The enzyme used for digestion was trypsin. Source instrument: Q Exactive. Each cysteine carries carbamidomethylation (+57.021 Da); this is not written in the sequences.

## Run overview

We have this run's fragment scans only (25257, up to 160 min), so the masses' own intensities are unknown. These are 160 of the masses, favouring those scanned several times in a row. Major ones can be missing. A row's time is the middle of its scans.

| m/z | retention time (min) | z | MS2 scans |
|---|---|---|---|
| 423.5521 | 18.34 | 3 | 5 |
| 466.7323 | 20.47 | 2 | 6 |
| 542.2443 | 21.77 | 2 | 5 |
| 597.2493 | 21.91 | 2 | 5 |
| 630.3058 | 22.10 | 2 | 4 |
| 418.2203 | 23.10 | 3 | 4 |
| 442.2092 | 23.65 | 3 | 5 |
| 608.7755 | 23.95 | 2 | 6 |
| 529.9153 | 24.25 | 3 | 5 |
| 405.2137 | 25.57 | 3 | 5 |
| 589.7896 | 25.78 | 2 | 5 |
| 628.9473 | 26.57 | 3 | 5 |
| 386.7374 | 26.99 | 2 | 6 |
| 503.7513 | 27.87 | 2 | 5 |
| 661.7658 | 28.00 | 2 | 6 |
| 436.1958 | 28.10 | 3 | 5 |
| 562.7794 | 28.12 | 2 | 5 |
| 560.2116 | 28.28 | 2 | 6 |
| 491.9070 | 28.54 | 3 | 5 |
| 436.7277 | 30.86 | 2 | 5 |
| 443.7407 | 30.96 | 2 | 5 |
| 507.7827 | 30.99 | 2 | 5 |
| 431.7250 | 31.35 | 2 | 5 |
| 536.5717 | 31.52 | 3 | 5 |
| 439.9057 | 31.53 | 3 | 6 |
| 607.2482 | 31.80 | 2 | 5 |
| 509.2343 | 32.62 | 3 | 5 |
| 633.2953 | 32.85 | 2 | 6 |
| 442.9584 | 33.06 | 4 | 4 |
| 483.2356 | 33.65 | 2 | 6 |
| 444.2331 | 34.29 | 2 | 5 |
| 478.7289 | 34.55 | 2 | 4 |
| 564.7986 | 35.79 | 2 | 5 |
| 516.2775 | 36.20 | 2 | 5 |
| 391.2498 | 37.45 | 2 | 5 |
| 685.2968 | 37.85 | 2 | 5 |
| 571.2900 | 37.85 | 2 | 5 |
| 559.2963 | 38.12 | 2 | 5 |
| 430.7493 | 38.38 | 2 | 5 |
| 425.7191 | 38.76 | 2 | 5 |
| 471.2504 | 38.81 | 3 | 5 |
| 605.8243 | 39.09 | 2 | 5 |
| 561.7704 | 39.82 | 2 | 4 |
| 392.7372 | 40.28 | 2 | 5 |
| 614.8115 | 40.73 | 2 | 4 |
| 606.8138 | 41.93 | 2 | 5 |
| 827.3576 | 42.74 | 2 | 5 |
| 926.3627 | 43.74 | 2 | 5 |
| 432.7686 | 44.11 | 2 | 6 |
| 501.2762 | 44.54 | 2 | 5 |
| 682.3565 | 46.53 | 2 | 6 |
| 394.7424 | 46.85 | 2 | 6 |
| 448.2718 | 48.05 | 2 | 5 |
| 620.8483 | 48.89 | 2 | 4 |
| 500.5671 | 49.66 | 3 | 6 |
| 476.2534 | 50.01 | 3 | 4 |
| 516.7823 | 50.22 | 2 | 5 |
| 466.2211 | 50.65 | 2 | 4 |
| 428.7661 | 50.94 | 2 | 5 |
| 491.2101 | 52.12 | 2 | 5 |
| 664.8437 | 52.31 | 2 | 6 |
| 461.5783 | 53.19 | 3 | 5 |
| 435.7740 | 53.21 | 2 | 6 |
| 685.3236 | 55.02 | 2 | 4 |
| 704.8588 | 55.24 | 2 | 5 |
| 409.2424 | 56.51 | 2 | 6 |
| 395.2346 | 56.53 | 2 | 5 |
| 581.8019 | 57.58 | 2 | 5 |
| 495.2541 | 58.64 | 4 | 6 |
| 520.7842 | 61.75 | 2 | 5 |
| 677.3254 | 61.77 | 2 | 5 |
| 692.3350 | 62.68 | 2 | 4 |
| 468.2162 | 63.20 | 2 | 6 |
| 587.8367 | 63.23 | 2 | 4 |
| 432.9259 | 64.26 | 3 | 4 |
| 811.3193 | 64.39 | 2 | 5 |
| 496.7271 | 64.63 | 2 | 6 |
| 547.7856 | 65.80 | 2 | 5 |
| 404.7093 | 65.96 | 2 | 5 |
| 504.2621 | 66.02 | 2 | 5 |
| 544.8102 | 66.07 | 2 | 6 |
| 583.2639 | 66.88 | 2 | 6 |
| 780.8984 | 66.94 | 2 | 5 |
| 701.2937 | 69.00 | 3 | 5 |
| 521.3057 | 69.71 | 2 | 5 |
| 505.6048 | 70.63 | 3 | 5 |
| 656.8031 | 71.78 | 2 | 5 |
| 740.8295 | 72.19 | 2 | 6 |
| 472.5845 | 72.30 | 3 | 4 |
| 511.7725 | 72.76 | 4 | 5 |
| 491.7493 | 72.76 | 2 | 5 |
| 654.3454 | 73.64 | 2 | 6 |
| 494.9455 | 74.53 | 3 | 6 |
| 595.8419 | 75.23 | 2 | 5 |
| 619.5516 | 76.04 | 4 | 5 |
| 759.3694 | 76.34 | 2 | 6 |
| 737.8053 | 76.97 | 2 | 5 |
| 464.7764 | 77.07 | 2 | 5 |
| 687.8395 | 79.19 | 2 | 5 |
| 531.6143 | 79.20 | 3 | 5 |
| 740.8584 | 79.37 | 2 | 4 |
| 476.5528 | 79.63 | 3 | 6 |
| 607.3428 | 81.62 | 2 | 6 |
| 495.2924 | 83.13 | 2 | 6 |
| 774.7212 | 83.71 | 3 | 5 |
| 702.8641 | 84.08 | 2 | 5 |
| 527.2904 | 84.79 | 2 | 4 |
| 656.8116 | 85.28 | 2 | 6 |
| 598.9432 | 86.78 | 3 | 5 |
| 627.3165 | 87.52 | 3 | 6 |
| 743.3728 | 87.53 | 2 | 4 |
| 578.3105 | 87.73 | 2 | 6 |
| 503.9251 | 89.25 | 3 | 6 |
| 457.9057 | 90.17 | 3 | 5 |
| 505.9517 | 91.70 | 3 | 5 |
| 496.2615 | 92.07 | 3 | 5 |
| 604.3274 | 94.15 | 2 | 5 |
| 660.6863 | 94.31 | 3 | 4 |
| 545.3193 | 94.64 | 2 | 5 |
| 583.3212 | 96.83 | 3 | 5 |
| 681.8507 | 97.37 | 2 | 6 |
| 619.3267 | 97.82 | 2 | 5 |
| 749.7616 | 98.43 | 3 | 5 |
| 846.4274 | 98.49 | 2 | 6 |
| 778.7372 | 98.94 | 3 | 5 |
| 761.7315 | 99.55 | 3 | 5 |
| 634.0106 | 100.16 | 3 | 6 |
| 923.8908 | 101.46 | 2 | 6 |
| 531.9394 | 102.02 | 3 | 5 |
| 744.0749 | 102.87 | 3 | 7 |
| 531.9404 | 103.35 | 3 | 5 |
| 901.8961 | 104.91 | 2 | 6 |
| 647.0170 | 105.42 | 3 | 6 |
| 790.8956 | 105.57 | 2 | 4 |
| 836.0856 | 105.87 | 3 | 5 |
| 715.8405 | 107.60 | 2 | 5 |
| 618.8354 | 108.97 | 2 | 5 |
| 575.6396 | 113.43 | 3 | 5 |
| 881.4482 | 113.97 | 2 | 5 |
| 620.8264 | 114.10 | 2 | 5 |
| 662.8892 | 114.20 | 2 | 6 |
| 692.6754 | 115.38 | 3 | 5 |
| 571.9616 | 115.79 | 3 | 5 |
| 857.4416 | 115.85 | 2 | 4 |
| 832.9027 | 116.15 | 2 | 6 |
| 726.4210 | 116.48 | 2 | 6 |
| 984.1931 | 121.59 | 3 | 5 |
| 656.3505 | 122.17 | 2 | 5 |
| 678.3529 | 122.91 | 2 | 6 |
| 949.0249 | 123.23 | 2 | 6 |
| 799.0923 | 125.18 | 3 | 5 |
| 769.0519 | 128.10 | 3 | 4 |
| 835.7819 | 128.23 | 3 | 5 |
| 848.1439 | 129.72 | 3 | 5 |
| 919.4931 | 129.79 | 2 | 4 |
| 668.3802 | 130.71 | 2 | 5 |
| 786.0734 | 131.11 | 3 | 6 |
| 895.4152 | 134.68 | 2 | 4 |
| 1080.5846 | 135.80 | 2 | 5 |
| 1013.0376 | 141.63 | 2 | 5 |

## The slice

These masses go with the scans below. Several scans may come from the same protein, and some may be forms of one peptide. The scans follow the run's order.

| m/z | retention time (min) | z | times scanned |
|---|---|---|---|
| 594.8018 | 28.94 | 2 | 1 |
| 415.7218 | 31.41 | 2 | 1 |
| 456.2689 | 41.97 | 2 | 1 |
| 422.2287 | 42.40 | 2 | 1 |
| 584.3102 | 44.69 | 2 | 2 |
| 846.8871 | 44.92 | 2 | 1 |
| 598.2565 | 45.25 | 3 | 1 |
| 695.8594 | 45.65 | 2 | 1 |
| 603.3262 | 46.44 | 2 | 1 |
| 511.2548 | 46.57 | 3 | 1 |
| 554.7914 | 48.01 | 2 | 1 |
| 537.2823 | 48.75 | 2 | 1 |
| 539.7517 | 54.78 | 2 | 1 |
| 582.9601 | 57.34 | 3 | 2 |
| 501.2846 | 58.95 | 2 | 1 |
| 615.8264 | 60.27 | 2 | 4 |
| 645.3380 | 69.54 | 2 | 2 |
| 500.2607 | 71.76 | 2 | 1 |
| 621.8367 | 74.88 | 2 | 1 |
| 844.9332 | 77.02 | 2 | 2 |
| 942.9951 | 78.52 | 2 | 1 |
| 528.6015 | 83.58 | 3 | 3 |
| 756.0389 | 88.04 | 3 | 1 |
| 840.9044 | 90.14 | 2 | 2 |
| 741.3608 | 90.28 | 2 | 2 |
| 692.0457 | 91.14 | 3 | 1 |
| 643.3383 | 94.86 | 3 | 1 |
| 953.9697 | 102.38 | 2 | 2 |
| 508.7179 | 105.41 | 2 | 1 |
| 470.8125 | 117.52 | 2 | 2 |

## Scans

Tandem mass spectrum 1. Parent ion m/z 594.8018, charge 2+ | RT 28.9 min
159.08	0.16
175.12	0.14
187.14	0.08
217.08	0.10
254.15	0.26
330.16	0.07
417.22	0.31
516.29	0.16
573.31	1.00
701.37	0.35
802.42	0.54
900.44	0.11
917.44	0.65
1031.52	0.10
Hits:
1. GTLDTQGVQNR (prob. 0.99)
Peak assignments:
ion	m/z
y_1	175.12
y_3	417.22
y_4	516.29
y_5	573.31
y_6	701.37
y_7	802.42
y_8	917.44
b_2	159.08
b_9	900.44
b_3-H2O	254.15
DT internal	217.08

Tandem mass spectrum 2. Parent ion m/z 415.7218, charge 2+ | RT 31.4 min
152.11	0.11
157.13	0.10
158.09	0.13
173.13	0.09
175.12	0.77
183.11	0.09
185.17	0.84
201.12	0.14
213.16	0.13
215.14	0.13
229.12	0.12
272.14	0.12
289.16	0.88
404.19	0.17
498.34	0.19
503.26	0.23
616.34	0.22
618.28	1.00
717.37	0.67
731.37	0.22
Hits:
1. VLDVDNR (prob. 0.99)
Peak assignments:
ion	m/z
y_1	175.12
y_2	289.16
y_3	404.19
y_4	503.26
y_5	618.28
y_6	731.37
b_2	213.16
y_1-NH3	158.09
y_2-NH3	272.14
a_2	185.17
LD-CO internal	201.12
LD internal	229.12

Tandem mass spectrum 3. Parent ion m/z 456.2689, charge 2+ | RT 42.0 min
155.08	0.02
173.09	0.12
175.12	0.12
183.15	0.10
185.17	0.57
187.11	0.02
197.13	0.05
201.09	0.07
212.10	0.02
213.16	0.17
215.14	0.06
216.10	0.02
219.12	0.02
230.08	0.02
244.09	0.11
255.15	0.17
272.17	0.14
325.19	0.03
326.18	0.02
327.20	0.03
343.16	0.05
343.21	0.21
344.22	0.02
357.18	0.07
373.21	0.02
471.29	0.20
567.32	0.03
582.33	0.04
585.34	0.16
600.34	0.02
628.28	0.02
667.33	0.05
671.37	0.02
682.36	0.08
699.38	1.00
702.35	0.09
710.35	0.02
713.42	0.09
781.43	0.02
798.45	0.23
Hits:
1. IVNELAPR (prob. 0.98)
Peak assignments:
ion	m/z
y_1	175.12
y_2	272.17
y_3	343.21
y_5	585.34
y_6	699.38
y_7	798.45
b_2	213.16
b_3	327.20
y_2-NH3	255.15
y_3-NH3	326.18
y_5-H2O	567.32
y_6-NH3	682.36
y_7-NH3	781.43
a_2	185.17
NE-CO internal	216.10
NE internal	244.09
VNE internal	343.16
NEL internal	357.18

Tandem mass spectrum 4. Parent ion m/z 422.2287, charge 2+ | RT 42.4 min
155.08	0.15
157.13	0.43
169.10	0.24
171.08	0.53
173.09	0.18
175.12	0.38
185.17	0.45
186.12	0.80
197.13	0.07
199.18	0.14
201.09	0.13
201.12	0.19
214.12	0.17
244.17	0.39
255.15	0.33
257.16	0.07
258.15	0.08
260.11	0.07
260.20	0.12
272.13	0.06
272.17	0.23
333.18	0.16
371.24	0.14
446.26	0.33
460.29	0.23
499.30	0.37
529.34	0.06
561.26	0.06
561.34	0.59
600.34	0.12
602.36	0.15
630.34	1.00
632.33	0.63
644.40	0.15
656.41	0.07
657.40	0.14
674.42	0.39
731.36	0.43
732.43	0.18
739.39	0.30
Hits:
1. NVMQVPR (prob. 0.85)
Peak assignments:
ion	m/z
y_1	175.12
y_2	272.17
y_3	371.24
y_4	499.30
y_5	630.34
b_2	214.12
y_2-NH3	255.15
a_2	186.12

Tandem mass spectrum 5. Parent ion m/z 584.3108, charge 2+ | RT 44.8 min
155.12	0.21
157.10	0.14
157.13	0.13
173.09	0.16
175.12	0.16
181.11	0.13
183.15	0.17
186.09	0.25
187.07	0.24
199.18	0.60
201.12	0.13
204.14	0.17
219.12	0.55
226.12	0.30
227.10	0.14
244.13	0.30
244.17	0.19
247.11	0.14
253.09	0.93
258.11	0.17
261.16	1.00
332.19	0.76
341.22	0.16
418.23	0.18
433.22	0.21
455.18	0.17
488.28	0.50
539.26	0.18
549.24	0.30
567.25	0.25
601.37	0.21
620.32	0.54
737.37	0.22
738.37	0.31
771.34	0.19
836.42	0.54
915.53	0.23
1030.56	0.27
Hits:
1. HDNSILGVANK (prob. 0.99)
Peak assignments:
ion	m/z
y_2	261.16
y_3	332.19
y_5	488.28
y_6	601.37
y_9	915.53
y_10	1030.56
b_2	253.09
b_5	567.25
b_7	737.37
b_8	836.42
y_2-NH3	244.13
b_5-H2O	549.24
a_5	539.26
GV internal	157.10
AN internal	186.09
SI internal	201.12
LGVA internal	341.22

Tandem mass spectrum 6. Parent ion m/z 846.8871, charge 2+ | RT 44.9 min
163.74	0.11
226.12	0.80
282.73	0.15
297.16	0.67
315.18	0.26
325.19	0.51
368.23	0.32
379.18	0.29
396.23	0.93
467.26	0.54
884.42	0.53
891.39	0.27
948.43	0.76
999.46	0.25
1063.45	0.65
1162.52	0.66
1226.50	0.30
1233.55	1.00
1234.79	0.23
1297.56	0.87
Hits:
1. APQVAYDGPGTASDGMR (prob. 0.90)
Peak assignments:
ion	m/z
y_9	891.39
y_10	948.43
y_11	1063.45
y_12	1226.50
y_13	1297.56
b_3	297.16
b_4	396.23
b_5	467.26
a_4	368.23
PQ internal	226.12
PQV internal	325.19

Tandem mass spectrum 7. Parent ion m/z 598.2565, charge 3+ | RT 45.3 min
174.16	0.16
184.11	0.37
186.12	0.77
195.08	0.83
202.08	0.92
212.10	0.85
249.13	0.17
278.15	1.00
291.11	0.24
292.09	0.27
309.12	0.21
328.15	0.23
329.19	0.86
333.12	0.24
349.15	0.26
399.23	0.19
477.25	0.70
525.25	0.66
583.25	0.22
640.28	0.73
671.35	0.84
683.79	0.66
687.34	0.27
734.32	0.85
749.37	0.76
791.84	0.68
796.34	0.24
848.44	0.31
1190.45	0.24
Hits:
1. NPNTSDDDRWDAQMK (prob. 0.99)
Peak assignments:
ion	m/z
y_2	278.15
y_4	477.25
y_8^2	525.25
y_10^2	640.28
y_11^2	683.79
y_12^2	734.32
b_2	212.10
b_2-NH3	195.08
b_3-NH3	309.12
a_2	184.11

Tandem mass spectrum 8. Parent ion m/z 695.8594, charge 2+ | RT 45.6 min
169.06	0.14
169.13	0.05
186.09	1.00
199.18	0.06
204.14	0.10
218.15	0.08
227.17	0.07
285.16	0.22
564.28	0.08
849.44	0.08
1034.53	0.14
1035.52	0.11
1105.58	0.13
Hits:
1. GQVAGETALCTVGK (prob. 0.90)
Peak assignments:
ion	m/z
y_2	204.14
y_5	564.28
y_8	849.44
y_10	1035.52
b_2	186.09
b_3	285.16
b_2-NH3	169.06

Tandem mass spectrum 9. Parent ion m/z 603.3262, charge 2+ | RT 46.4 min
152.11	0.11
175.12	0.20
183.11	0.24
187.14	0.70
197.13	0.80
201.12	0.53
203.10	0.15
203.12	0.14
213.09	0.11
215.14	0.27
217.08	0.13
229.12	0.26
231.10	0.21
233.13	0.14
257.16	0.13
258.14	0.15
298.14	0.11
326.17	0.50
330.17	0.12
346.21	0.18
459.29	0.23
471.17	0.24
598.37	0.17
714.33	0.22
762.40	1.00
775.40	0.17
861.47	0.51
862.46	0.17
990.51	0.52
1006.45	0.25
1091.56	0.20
Hits:
1. LTEVSSELAQK picked at isotope +1 (prob. 0.99)
Peak assignments:
ion	m/z
y_3	346.21
y_4	459.29
y_7	762.40
y_8	861.47
y_9	990.51
y_10	1091.56
b_2	215.14
y_2-H2O	257.16
y_2-NH3	258.14
b_2-H2O	197.13
b_3-H2O	326.17
a_2	187.14
EV-CO internal	201.12
TE-CO internal	203.10
TE-H2O internal	213.09
SE internal	217.08
EV internal	229.12
TE internal	231.10
TEV internal	330.17

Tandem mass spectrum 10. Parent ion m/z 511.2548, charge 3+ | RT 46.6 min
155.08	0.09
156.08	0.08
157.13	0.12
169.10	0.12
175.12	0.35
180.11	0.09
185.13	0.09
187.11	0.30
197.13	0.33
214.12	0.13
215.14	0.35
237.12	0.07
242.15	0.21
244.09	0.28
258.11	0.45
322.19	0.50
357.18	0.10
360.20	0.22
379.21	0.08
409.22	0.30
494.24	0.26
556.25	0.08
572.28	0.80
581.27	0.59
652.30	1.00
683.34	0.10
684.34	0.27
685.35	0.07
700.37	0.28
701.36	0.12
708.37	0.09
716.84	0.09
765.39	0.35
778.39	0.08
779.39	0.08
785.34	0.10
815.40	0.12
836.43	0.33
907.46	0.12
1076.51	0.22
Hits:
1. VNEINFDKPDNAR (prob. 0.99)
Peak assignments:
ion	m/z
y_1	175.12
y_3	360.20
y_5	572.28
y_6	700.37
y_7	815.40
y_9	1076.51
y_12^2	716.84
b_2	214.12
NEI internal	357.18

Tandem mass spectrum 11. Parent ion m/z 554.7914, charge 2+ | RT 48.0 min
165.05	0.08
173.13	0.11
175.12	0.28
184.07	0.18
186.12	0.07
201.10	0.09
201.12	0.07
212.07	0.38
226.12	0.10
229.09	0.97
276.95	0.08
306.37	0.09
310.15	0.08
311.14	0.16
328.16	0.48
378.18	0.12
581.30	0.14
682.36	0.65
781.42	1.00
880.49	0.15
Hits:
1. NNVVTSVYGR (prob. 0.99)
Peak assignments:
ion	m/z
y_1	175.12
y_5	581.30
y_6	682.36
y_7	781.42
y_8	880.49
b_2	229.09
b_3	328.16
y_3-NH3	378.18
b_2-NH3	212.07
b_3-H2O	310.15
b_3-NH3	311.14
a_2	201.10
VT-CO internal	173.13
VT internal	201.12

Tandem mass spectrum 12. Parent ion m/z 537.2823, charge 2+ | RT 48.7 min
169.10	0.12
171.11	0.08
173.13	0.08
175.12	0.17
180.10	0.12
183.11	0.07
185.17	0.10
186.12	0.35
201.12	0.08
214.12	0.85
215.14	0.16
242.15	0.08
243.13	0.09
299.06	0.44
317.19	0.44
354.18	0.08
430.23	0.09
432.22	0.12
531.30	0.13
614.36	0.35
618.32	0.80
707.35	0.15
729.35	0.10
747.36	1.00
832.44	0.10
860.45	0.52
Hits:
1. GGVIESVDAAR (prob. 0.99)
Peak assignments:
ion	m/z
y_1	175.12
y_3	317.19
y_4	432.22
y_6	618.32
y_7	747.36
y_8	860.45
b_3	214.12
y_7-H2O	729.35
a_3	186.12
IE-CO internal	215.14
IE internal	243.13

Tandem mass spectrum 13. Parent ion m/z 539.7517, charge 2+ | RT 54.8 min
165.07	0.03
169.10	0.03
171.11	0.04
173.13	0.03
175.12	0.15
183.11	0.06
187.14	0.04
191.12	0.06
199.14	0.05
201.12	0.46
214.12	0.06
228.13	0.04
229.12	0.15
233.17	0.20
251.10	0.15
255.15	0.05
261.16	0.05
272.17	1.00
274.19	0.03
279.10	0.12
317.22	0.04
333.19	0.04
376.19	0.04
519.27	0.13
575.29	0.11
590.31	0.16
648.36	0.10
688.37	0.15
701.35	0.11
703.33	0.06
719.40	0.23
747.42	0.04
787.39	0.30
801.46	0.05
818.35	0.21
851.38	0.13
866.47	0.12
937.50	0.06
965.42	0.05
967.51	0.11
Hits:
1. IFDAMNDPR (prob. 0.99)
Peak assignments:
ion	m/z
y_1	175.12
y_2	272.17
y_6	703.33
y_7	818.35
y_8	965.42
b_2	261.16
b_3	376.19
y_2-NH3	255.15
a_2	233.17

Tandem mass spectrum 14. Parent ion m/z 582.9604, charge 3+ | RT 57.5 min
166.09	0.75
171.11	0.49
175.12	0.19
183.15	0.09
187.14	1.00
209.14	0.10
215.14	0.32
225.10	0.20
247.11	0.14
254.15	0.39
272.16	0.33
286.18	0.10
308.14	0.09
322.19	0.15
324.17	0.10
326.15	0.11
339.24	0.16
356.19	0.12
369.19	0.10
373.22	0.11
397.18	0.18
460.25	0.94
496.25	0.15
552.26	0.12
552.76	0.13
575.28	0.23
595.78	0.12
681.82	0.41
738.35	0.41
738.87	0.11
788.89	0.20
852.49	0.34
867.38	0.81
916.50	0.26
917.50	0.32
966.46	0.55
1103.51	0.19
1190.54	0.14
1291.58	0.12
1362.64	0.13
Hits:
1. GITIATSHVEYDSPTR (prob. 0.99)
Peak assignments:
ion	m/z
y_1	175.12
y_3	373.22
y_4	460.25
y_5	575.28
y_6	738.35
y_7	867.38
y_8	966.46
y_9	1103.51
y_9^2	552.26
y_10	1190.54
y_10^2	595.78
y_11	1291.58
y_12	1362.64
y_12^2	681.82
y_14^2	788.89
b_2	171.11
b_3	272.16
y_3-NH3	356.19
b_3-H2O	254.15
IT-CO internal	187.14
IT internal	215.14
SH internal	225.10
TIA internal	286.18
TSH-H2O internal	308.14
SHV internal	324.17
TSH internal	326.15
ATSH internal	397.18
y_9^2 isotope	552.76

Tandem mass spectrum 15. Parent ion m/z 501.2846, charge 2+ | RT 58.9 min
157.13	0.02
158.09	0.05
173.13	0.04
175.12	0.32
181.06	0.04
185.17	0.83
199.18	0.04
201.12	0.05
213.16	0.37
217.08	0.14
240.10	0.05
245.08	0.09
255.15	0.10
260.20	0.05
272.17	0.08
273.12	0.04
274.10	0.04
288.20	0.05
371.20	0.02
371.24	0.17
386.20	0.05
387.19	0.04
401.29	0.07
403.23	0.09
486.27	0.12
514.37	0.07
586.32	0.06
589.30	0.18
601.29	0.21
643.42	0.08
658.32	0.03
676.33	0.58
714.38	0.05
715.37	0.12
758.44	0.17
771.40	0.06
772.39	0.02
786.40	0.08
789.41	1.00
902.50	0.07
Hits:
1. VILSGELDR (prob. 0.99)
Peak assignments:
ion	m/z
y_1	175.12
y_3	403.23
y_5	589.30
y_6	676.33
y_7	789.41
y_8	902.50
b_2	213.16
y_1-NH3	158.09
y_2-NH3	273.12
y_3-NH3	386.20
y_6-H2O	658.32
y_7-H2O	771.40
y_7-NH3	772.39
a_2	185.17
LS-CO internal	173.13
LS internal	201.12
SGE internal	274.10
LSGE internal	387.19

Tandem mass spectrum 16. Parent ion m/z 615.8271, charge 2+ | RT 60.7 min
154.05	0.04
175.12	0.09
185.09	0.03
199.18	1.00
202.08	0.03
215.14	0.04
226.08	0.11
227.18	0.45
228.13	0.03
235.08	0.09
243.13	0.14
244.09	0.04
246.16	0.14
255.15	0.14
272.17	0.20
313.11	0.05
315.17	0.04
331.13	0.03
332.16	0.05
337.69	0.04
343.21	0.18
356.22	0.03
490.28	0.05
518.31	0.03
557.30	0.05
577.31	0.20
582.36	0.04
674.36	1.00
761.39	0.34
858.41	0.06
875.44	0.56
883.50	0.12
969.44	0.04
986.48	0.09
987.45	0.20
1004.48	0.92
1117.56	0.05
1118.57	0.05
Hits:
1. LLENSPSFAPR (prob. 0.99)
Peak assignments:
ion	m/z
y_1	175.12
y_2	272.17
y_3	343.21
y_4	490.28
y_5	577.31
y_6	674.36
y_6^2	337.69
y_7	761.39
y_8	875.44
y_9	1004.48
y_10	1117.56
b_2	227.18
b_3	356.22
y_2-NH3	255.15
y_8-NH3	858.41
y_9-H2O	986.48
y_9-NH3	987.45
a_2	199.18
SP internal	185.09
NS internal	202.08
LE-CO internal	215.14
EN-H2O internal	226.08
LE internal	243.13
EN internal	244.09
ENS-H2O internal	313.11
ENS internal	331.13
PSF internal	332.16
y_10 isotope	1118.57

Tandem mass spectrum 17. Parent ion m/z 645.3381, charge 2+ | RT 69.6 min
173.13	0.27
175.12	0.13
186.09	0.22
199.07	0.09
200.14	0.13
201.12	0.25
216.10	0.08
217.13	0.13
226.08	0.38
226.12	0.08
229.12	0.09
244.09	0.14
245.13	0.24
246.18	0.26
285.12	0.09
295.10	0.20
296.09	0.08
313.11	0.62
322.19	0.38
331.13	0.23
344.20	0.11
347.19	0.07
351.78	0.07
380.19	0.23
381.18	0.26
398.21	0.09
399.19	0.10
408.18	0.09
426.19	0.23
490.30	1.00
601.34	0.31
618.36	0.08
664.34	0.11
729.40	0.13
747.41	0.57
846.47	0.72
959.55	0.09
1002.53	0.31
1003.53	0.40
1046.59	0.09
Hits:
1. ENSLVEQPFVK (prob. 0.99)
Peak assignments:
ion	m/z
y_2	246.18
y_4	490.30
y_5	618.36
y_6	747.41
y_7	846.47
y_8	959.55
y_9	1046.59
b_2	244.09
b_3	331.13
y_5-NH3	601.34
y_6-H2O	729.40
b_2-H2O	226.08
b_3-H2O	313.11
b_4-H2O	426.19
a_2	216.10
SL-CO internal	173.13
SL internal	201.12
PF-CO internal	217.13
QP internal	226.12
VE internal	229.12
PF internal	245.13
PFV internal	344.20

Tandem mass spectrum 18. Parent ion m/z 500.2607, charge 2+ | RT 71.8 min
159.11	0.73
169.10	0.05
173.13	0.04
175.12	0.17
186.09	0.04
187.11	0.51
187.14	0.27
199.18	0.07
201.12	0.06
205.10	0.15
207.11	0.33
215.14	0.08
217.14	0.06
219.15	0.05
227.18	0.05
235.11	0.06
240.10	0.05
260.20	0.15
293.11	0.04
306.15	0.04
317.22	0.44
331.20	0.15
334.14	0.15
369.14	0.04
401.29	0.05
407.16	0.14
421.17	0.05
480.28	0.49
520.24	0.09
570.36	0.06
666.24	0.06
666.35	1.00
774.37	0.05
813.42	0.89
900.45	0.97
Hits:
1. VSFGEYGLK (prob. 0.99)
Peak assignments:
ion	m/z
y_2	260.20
y_3	317.22
y_4	480.28
y_6	666.35
y_7	813.42
y_8	900.45
b_2	187.11
b_5	520.24
b_2-H2O	169.10
a_2	159.11
FG internal	205.10
SF-CO internal	207.11
SF internal	235.11
EY internal	293.11
FGE internal	334.14
GEYG internal	407.16
SFGE internal	421.17

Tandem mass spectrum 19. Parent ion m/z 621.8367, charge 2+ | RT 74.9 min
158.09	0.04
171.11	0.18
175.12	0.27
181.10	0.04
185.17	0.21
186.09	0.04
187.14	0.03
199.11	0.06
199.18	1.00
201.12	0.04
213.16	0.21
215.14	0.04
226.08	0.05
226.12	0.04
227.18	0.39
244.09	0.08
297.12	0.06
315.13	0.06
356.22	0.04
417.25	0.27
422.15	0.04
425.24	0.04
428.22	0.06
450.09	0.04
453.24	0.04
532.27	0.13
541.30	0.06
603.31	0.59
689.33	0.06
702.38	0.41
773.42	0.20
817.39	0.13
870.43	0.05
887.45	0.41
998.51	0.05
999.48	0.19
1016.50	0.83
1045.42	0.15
Hits:
1. LIENAVADLER (prob. 0.99)
Peak assignments:
ion	m/z
y_1	175.12
y_3	417.25
y_4	532.27
y_5	603.31
y_6	702.38
y_7	773.42
y_8	887.45
y_9	1016.50
b_2	227.18
b_3	356.22
b_5	541.30
y_1-NH3	158.09
y_8-NH3	870.43
y_9-NH3	999.48
b_4-NH3	453.24
a_2	199.18
AV internal	171.11
NA internal	186.09
EN-H2O internal	226.08
EN internal	244.09
ENA-H2O internal	297.12
ENA internal	315.13

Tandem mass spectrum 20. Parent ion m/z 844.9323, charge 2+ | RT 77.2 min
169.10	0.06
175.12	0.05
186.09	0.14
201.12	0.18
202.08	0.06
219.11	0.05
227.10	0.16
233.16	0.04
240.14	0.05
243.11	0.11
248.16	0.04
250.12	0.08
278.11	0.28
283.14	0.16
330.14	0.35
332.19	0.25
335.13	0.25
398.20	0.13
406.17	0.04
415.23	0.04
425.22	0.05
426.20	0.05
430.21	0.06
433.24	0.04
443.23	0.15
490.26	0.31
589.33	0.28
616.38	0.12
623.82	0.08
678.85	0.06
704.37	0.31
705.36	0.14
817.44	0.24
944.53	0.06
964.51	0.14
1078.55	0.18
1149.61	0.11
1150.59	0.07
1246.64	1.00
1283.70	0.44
Hits:
1. LSGGQPANFLDVGGGATK (prob. 0.99)
Peak assignments:
ion	m/z
y_2	248.16
y_5	433.24
y_6	490.26
y_7	589.33
y_8	704.37
y_9	817.44
y_10	964.51
y_11	1078.55
y_13	1246.64
y_13^2	623.82
b_2	201.12
b_5	443.23
y_5-H2O	415.23
y_14-H2O^2	678.85
b_3-H2O	240.14
b_5-H2O	425.22
b_5-NH3	426.20
PA internal	169.10
GQ internal	186.09
SGG internal	202.08
GGQ internal	243.11
GQP internal	283.14
SGGQ internal	330.14
PANF internal	430.21

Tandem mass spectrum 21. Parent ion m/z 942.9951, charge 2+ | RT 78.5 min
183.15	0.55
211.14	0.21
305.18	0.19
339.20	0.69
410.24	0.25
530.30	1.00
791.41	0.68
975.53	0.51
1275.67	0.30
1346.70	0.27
Hits:
1. EAPIQASNVAIFNPQTGK (prob. 0.90)
Peak assignments:
ion	m/z
y_3	305.18
y_5	530.30
y_7	791.41
y_9	975.53
y_12	1275.67
y_13	1346.70
PI-CO internal	183.15
PI internal	211.14
PIQ internal	339.20
APIQ internal	410.24

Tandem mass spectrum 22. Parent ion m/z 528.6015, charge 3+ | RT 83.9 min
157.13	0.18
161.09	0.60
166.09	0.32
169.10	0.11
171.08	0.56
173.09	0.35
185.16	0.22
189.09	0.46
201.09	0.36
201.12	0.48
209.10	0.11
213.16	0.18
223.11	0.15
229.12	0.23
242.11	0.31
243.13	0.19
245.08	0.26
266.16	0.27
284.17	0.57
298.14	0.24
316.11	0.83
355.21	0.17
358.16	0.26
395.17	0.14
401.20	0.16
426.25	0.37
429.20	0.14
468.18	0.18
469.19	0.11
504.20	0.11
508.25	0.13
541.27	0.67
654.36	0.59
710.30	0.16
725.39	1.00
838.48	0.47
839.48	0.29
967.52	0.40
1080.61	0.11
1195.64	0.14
Hits: unknown

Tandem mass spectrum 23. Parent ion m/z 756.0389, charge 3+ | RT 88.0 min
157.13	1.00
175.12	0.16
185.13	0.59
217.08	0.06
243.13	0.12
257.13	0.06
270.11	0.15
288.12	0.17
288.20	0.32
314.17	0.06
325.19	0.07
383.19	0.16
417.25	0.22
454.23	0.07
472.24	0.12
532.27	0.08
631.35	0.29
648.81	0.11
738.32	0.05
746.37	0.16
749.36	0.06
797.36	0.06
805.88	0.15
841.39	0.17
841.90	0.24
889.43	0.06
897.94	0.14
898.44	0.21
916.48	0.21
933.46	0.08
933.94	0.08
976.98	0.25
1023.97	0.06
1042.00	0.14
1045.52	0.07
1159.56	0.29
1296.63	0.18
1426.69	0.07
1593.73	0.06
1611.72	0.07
Hits: unassigned

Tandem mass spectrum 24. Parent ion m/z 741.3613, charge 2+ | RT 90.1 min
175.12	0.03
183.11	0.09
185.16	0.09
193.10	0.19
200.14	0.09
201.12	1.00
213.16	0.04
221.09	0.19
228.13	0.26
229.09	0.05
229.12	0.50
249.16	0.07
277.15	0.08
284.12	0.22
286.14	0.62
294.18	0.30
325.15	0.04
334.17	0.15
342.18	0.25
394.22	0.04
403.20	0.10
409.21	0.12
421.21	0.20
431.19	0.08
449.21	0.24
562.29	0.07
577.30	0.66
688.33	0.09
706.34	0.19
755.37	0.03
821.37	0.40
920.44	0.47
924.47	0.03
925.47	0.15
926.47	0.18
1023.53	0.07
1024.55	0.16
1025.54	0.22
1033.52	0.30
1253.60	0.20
Hits:
1. DIGYLVDEPADFK (prob. 0.99)
Peak assignments:
ion	m/z
y_2	294.18
y_3	409.21
y_5	577.30
y_6	706.34
y_7	821.37
y_8	920.44
y_9	1033.52
y_11	1253.60
b_2	229.12
b_3	286.14
b_4	449.21
b_5	562.29
y_2-NH3	277.15
y_6-H2O	688.33
b_4-H2O	431.19
a_2	201.12
a_4	421.21
LV-CO internal	185.16
GY-CO internal	193.10
LV internal	213.16
GY internal	221.09
PAD internal	284.12
IGY internal	334.17

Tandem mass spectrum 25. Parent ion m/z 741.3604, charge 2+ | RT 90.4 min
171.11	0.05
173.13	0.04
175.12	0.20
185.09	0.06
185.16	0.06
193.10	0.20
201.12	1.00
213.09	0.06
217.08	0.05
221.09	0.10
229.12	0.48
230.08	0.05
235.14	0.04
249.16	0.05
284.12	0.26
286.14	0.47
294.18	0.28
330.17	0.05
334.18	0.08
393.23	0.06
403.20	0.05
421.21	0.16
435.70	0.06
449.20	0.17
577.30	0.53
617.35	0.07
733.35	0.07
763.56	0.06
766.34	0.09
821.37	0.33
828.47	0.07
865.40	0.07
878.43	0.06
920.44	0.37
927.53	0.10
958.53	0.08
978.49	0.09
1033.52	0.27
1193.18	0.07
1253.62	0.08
The same precursor as scan 24 and at about the same time. The peaks in common include that scan's b_2, b_3, b_4, y_2, y_5, y_7, y_8 and y_9.
Hits:
1. DIGYLVDEPADFK (prob. 0.99)
Peak assignments:
ion	m/z
y_2	294.18
y_5	577.30
y_7	821.37
y_8	920.44
y_9	1033.52
b_2	229.12
b_3	286.14
b_4	449.20
a_2	201.12
a_4	421.21
IG internal	171.11
GY-CO internal	193.10
GY internal	221.09
PAD internal	284.12
IGY internal	334.18

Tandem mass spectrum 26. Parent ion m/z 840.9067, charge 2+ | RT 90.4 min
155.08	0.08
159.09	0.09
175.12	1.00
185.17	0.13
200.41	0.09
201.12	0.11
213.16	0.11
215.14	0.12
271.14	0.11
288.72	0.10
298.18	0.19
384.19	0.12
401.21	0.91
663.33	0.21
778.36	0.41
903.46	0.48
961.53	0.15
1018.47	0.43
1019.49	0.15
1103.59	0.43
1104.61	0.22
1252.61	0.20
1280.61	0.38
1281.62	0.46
Hits:
1. LVEALDDYIPEPER with a sodium ion in place of a proton (+21.982 Da); the site is not settled (prob. 0.40)
Peak assignments:
ion	m/z
y_1	175.12
y_3	401.21
y_7	903.46
b_2	213.16
b_6	663.33
b_7	778.36
b_11	1280.61
y_3-NH3	384.19
a_2	185.17
a_11	1252.61
b_11 isotope	1281.62

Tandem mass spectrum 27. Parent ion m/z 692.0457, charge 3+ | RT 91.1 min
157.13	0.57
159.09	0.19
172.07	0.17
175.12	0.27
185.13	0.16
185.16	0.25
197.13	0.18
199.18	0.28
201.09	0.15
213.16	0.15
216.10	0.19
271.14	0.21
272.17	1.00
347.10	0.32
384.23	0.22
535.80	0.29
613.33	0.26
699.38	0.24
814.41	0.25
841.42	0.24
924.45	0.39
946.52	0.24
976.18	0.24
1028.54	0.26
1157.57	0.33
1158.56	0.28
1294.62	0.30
Hits:
1. LAGNVLLVHETIDQVAEPR (prob. 0.90)
Peak assignments:
ion	m/z
y_1	175.12
y_2	272.17
y_6	699.38
y_7	814.41
y_9	1028.54
y_10	1157.57
y_11	1294.62
b_2	185.13
a_2	157.13
GN internal	172.07
VL-CO internal	185.16
AE internal	201.09
VL internal	213.16
GNV internal	271.14
GNVL internal	384.23

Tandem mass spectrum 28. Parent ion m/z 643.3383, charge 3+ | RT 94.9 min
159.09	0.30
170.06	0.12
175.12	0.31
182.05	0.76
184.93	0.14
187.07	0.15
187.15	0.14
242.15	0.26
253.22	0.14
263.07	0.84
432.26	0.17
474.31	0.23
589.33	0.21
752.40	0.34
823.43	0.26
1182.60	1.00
Hits:
1. DM[Oxidation]AGILKPYVAYDLVSR picked at isotope +1 (prob. 0.90)
Peak assignments:
ion	m/z
y_1	175.12
y_4	474.31
y_5	589.33
y_6	752.40
y_7	823.43
y_10	1182.60
b_2	263.07
AGI internal	242.15

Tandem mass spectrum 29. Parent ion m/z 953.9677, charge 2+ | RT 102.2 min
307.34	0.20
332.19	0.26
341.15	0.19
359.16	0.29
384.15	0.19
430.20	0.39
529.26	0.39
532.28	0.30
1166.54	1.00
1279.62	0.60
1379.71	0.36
Hits:
1. DSVGAVVLGDYEGLAEGQK (prob. 0.90)
Peak assignments:
ion	m/z
y_3	332.19
y_5	532.28
y_11	1166.54
y_12	1279.62
b_4	359.16
b_5	430.20
b_6	529.26
b_4-H2O	341.15

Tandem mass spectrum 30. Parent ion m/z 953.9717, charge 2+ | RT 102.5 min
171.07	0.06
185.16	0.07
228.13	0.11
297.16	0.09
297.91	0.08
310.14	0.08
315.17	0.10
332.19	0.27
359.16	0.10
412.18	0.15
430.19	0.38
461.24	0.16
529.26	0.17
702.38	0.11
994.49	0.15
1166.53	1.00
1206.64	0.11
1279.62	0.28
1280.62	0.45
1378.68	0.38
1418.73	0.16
Same precursor as scan 29 and at about the same time. Shared peaks include scan 29's b_4, b_5, b_6, y_3, y_11 and y_12.
Hits:
1. DSVGAVVLGDYEGLAEGQK (prob. 0.99)
Peak assignments:
ion	m/z
y_3	332.19
y_4	461.24
y_7	702.38
y_9	994.49
y_11	1166.53
y_12	1279.62
y_13	1378.68
b_4	359.16
b_5	430.19
b_6	529.26
y_3-NH3	315.17
b_5-H2O	412.18
VGA internal	228.13

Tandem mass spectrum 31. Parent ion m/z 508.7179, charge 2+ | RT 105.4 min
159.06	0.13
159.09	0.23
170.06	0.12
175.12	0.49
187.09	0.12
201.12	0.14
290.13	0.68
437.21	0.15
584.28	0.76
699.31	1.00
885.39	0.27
Hits:
1. MWDFFDR (prob. 0.99)
Peak assignments:
ion	m/z
y_1	175.12
y_3	437.21
y_4	584.28
y_5	699.31
y_6	885.39
a_2	290.13
W immonium	159.09

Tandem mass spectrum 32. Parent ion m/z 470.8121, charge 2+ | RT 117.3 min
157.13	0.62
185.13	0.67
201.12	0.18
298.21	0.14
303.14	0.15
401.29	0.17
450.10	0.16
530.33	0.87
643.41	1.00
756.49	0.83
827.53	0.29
Hits:
1. LAILELLR (prob. 0.98)
From: Fucoxanthin chlorophyll a/c light-harvesting protein, major type (Lhcf7, B8BX93, Thalassiosira pseudonana)
Peak assignments:
ion	m/z
y_3	401.29
y_4	530.33
y_5	643.41
y_6	756.49
y_7	827.53
b_2	185.13
b_3	298.21
a_2	157.13

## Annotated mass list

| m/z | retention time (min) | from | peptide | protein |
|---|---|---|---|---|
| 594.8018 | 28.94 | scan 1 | GTLDTQGVQNR | - |
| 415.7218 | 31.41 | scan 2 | VLDVDNR | - |
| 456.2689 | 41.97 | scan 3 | IVNELAPR | - |
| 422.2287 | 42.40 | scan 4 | NVMQVPR | - |
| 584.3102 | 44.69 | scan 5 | HDNSILGVANK | - |
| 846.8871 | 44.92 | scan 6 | APQVAYDGPGTASDGMR | - |
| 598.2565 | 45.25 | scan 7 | NPNTSDDDRWDAQMK | - |
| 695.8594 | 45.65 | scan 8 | GQVAGETALCTVGK | - |
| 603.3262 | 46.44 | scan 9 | LTEVSSELAQK picked at isotope +1 | - |
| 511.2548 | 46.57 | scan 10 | VNEINFDKPDNAR | - |
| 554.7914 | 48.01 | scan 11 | NNVVTSVYGR | - |
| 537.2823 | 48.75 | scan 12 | GGVIESVDAAR | - |
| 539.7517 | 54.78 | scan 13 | IFDAMNDPR | - |
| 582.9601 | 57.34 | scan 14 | GITIATSHVEYDSPTR | - |
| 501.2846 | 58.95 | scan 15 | VILSGELDR | - |
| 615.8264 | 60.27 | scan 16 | LLENSPSFAPR | - |
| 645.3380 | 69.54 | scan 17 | ENSLVEQPFVK | - |
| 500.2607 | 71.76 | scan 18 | VSFGEYGLK | - |
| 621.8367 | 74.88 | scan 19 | LIENAVADLER | - |
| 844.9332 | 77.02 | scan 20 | LSGGQPANFLDVGGGATK | - |
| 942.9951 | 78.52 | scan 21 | EAPIQASNVAIFNPQTGK | - |
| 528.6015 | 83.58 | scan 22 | unknown | - |
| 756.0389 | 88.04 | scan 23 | unknown | - |
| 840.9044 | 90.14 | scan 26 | LVEALDDYIPEPER plus a sodium ion in place of a proton (+21.982 Da), site not determined (only a guess) | - |
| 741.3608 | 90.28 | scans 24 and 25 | DIGYLVDEPADFK | - |
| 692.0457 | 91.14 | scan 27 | LAGNVLLVHETIDQVAEPR | - |
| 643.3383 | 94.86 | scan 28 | DM[Oxidation]AGILKPYVAYDLVSR picked at isotope +1 | - |
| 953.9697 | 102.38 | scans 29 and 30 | DSVGAVVLGDYEGLAEGQK | - |
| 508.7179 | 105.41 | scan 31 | MWDFFDR | - |
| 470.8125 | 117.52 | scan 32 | LAILELLR | Lhcf7 |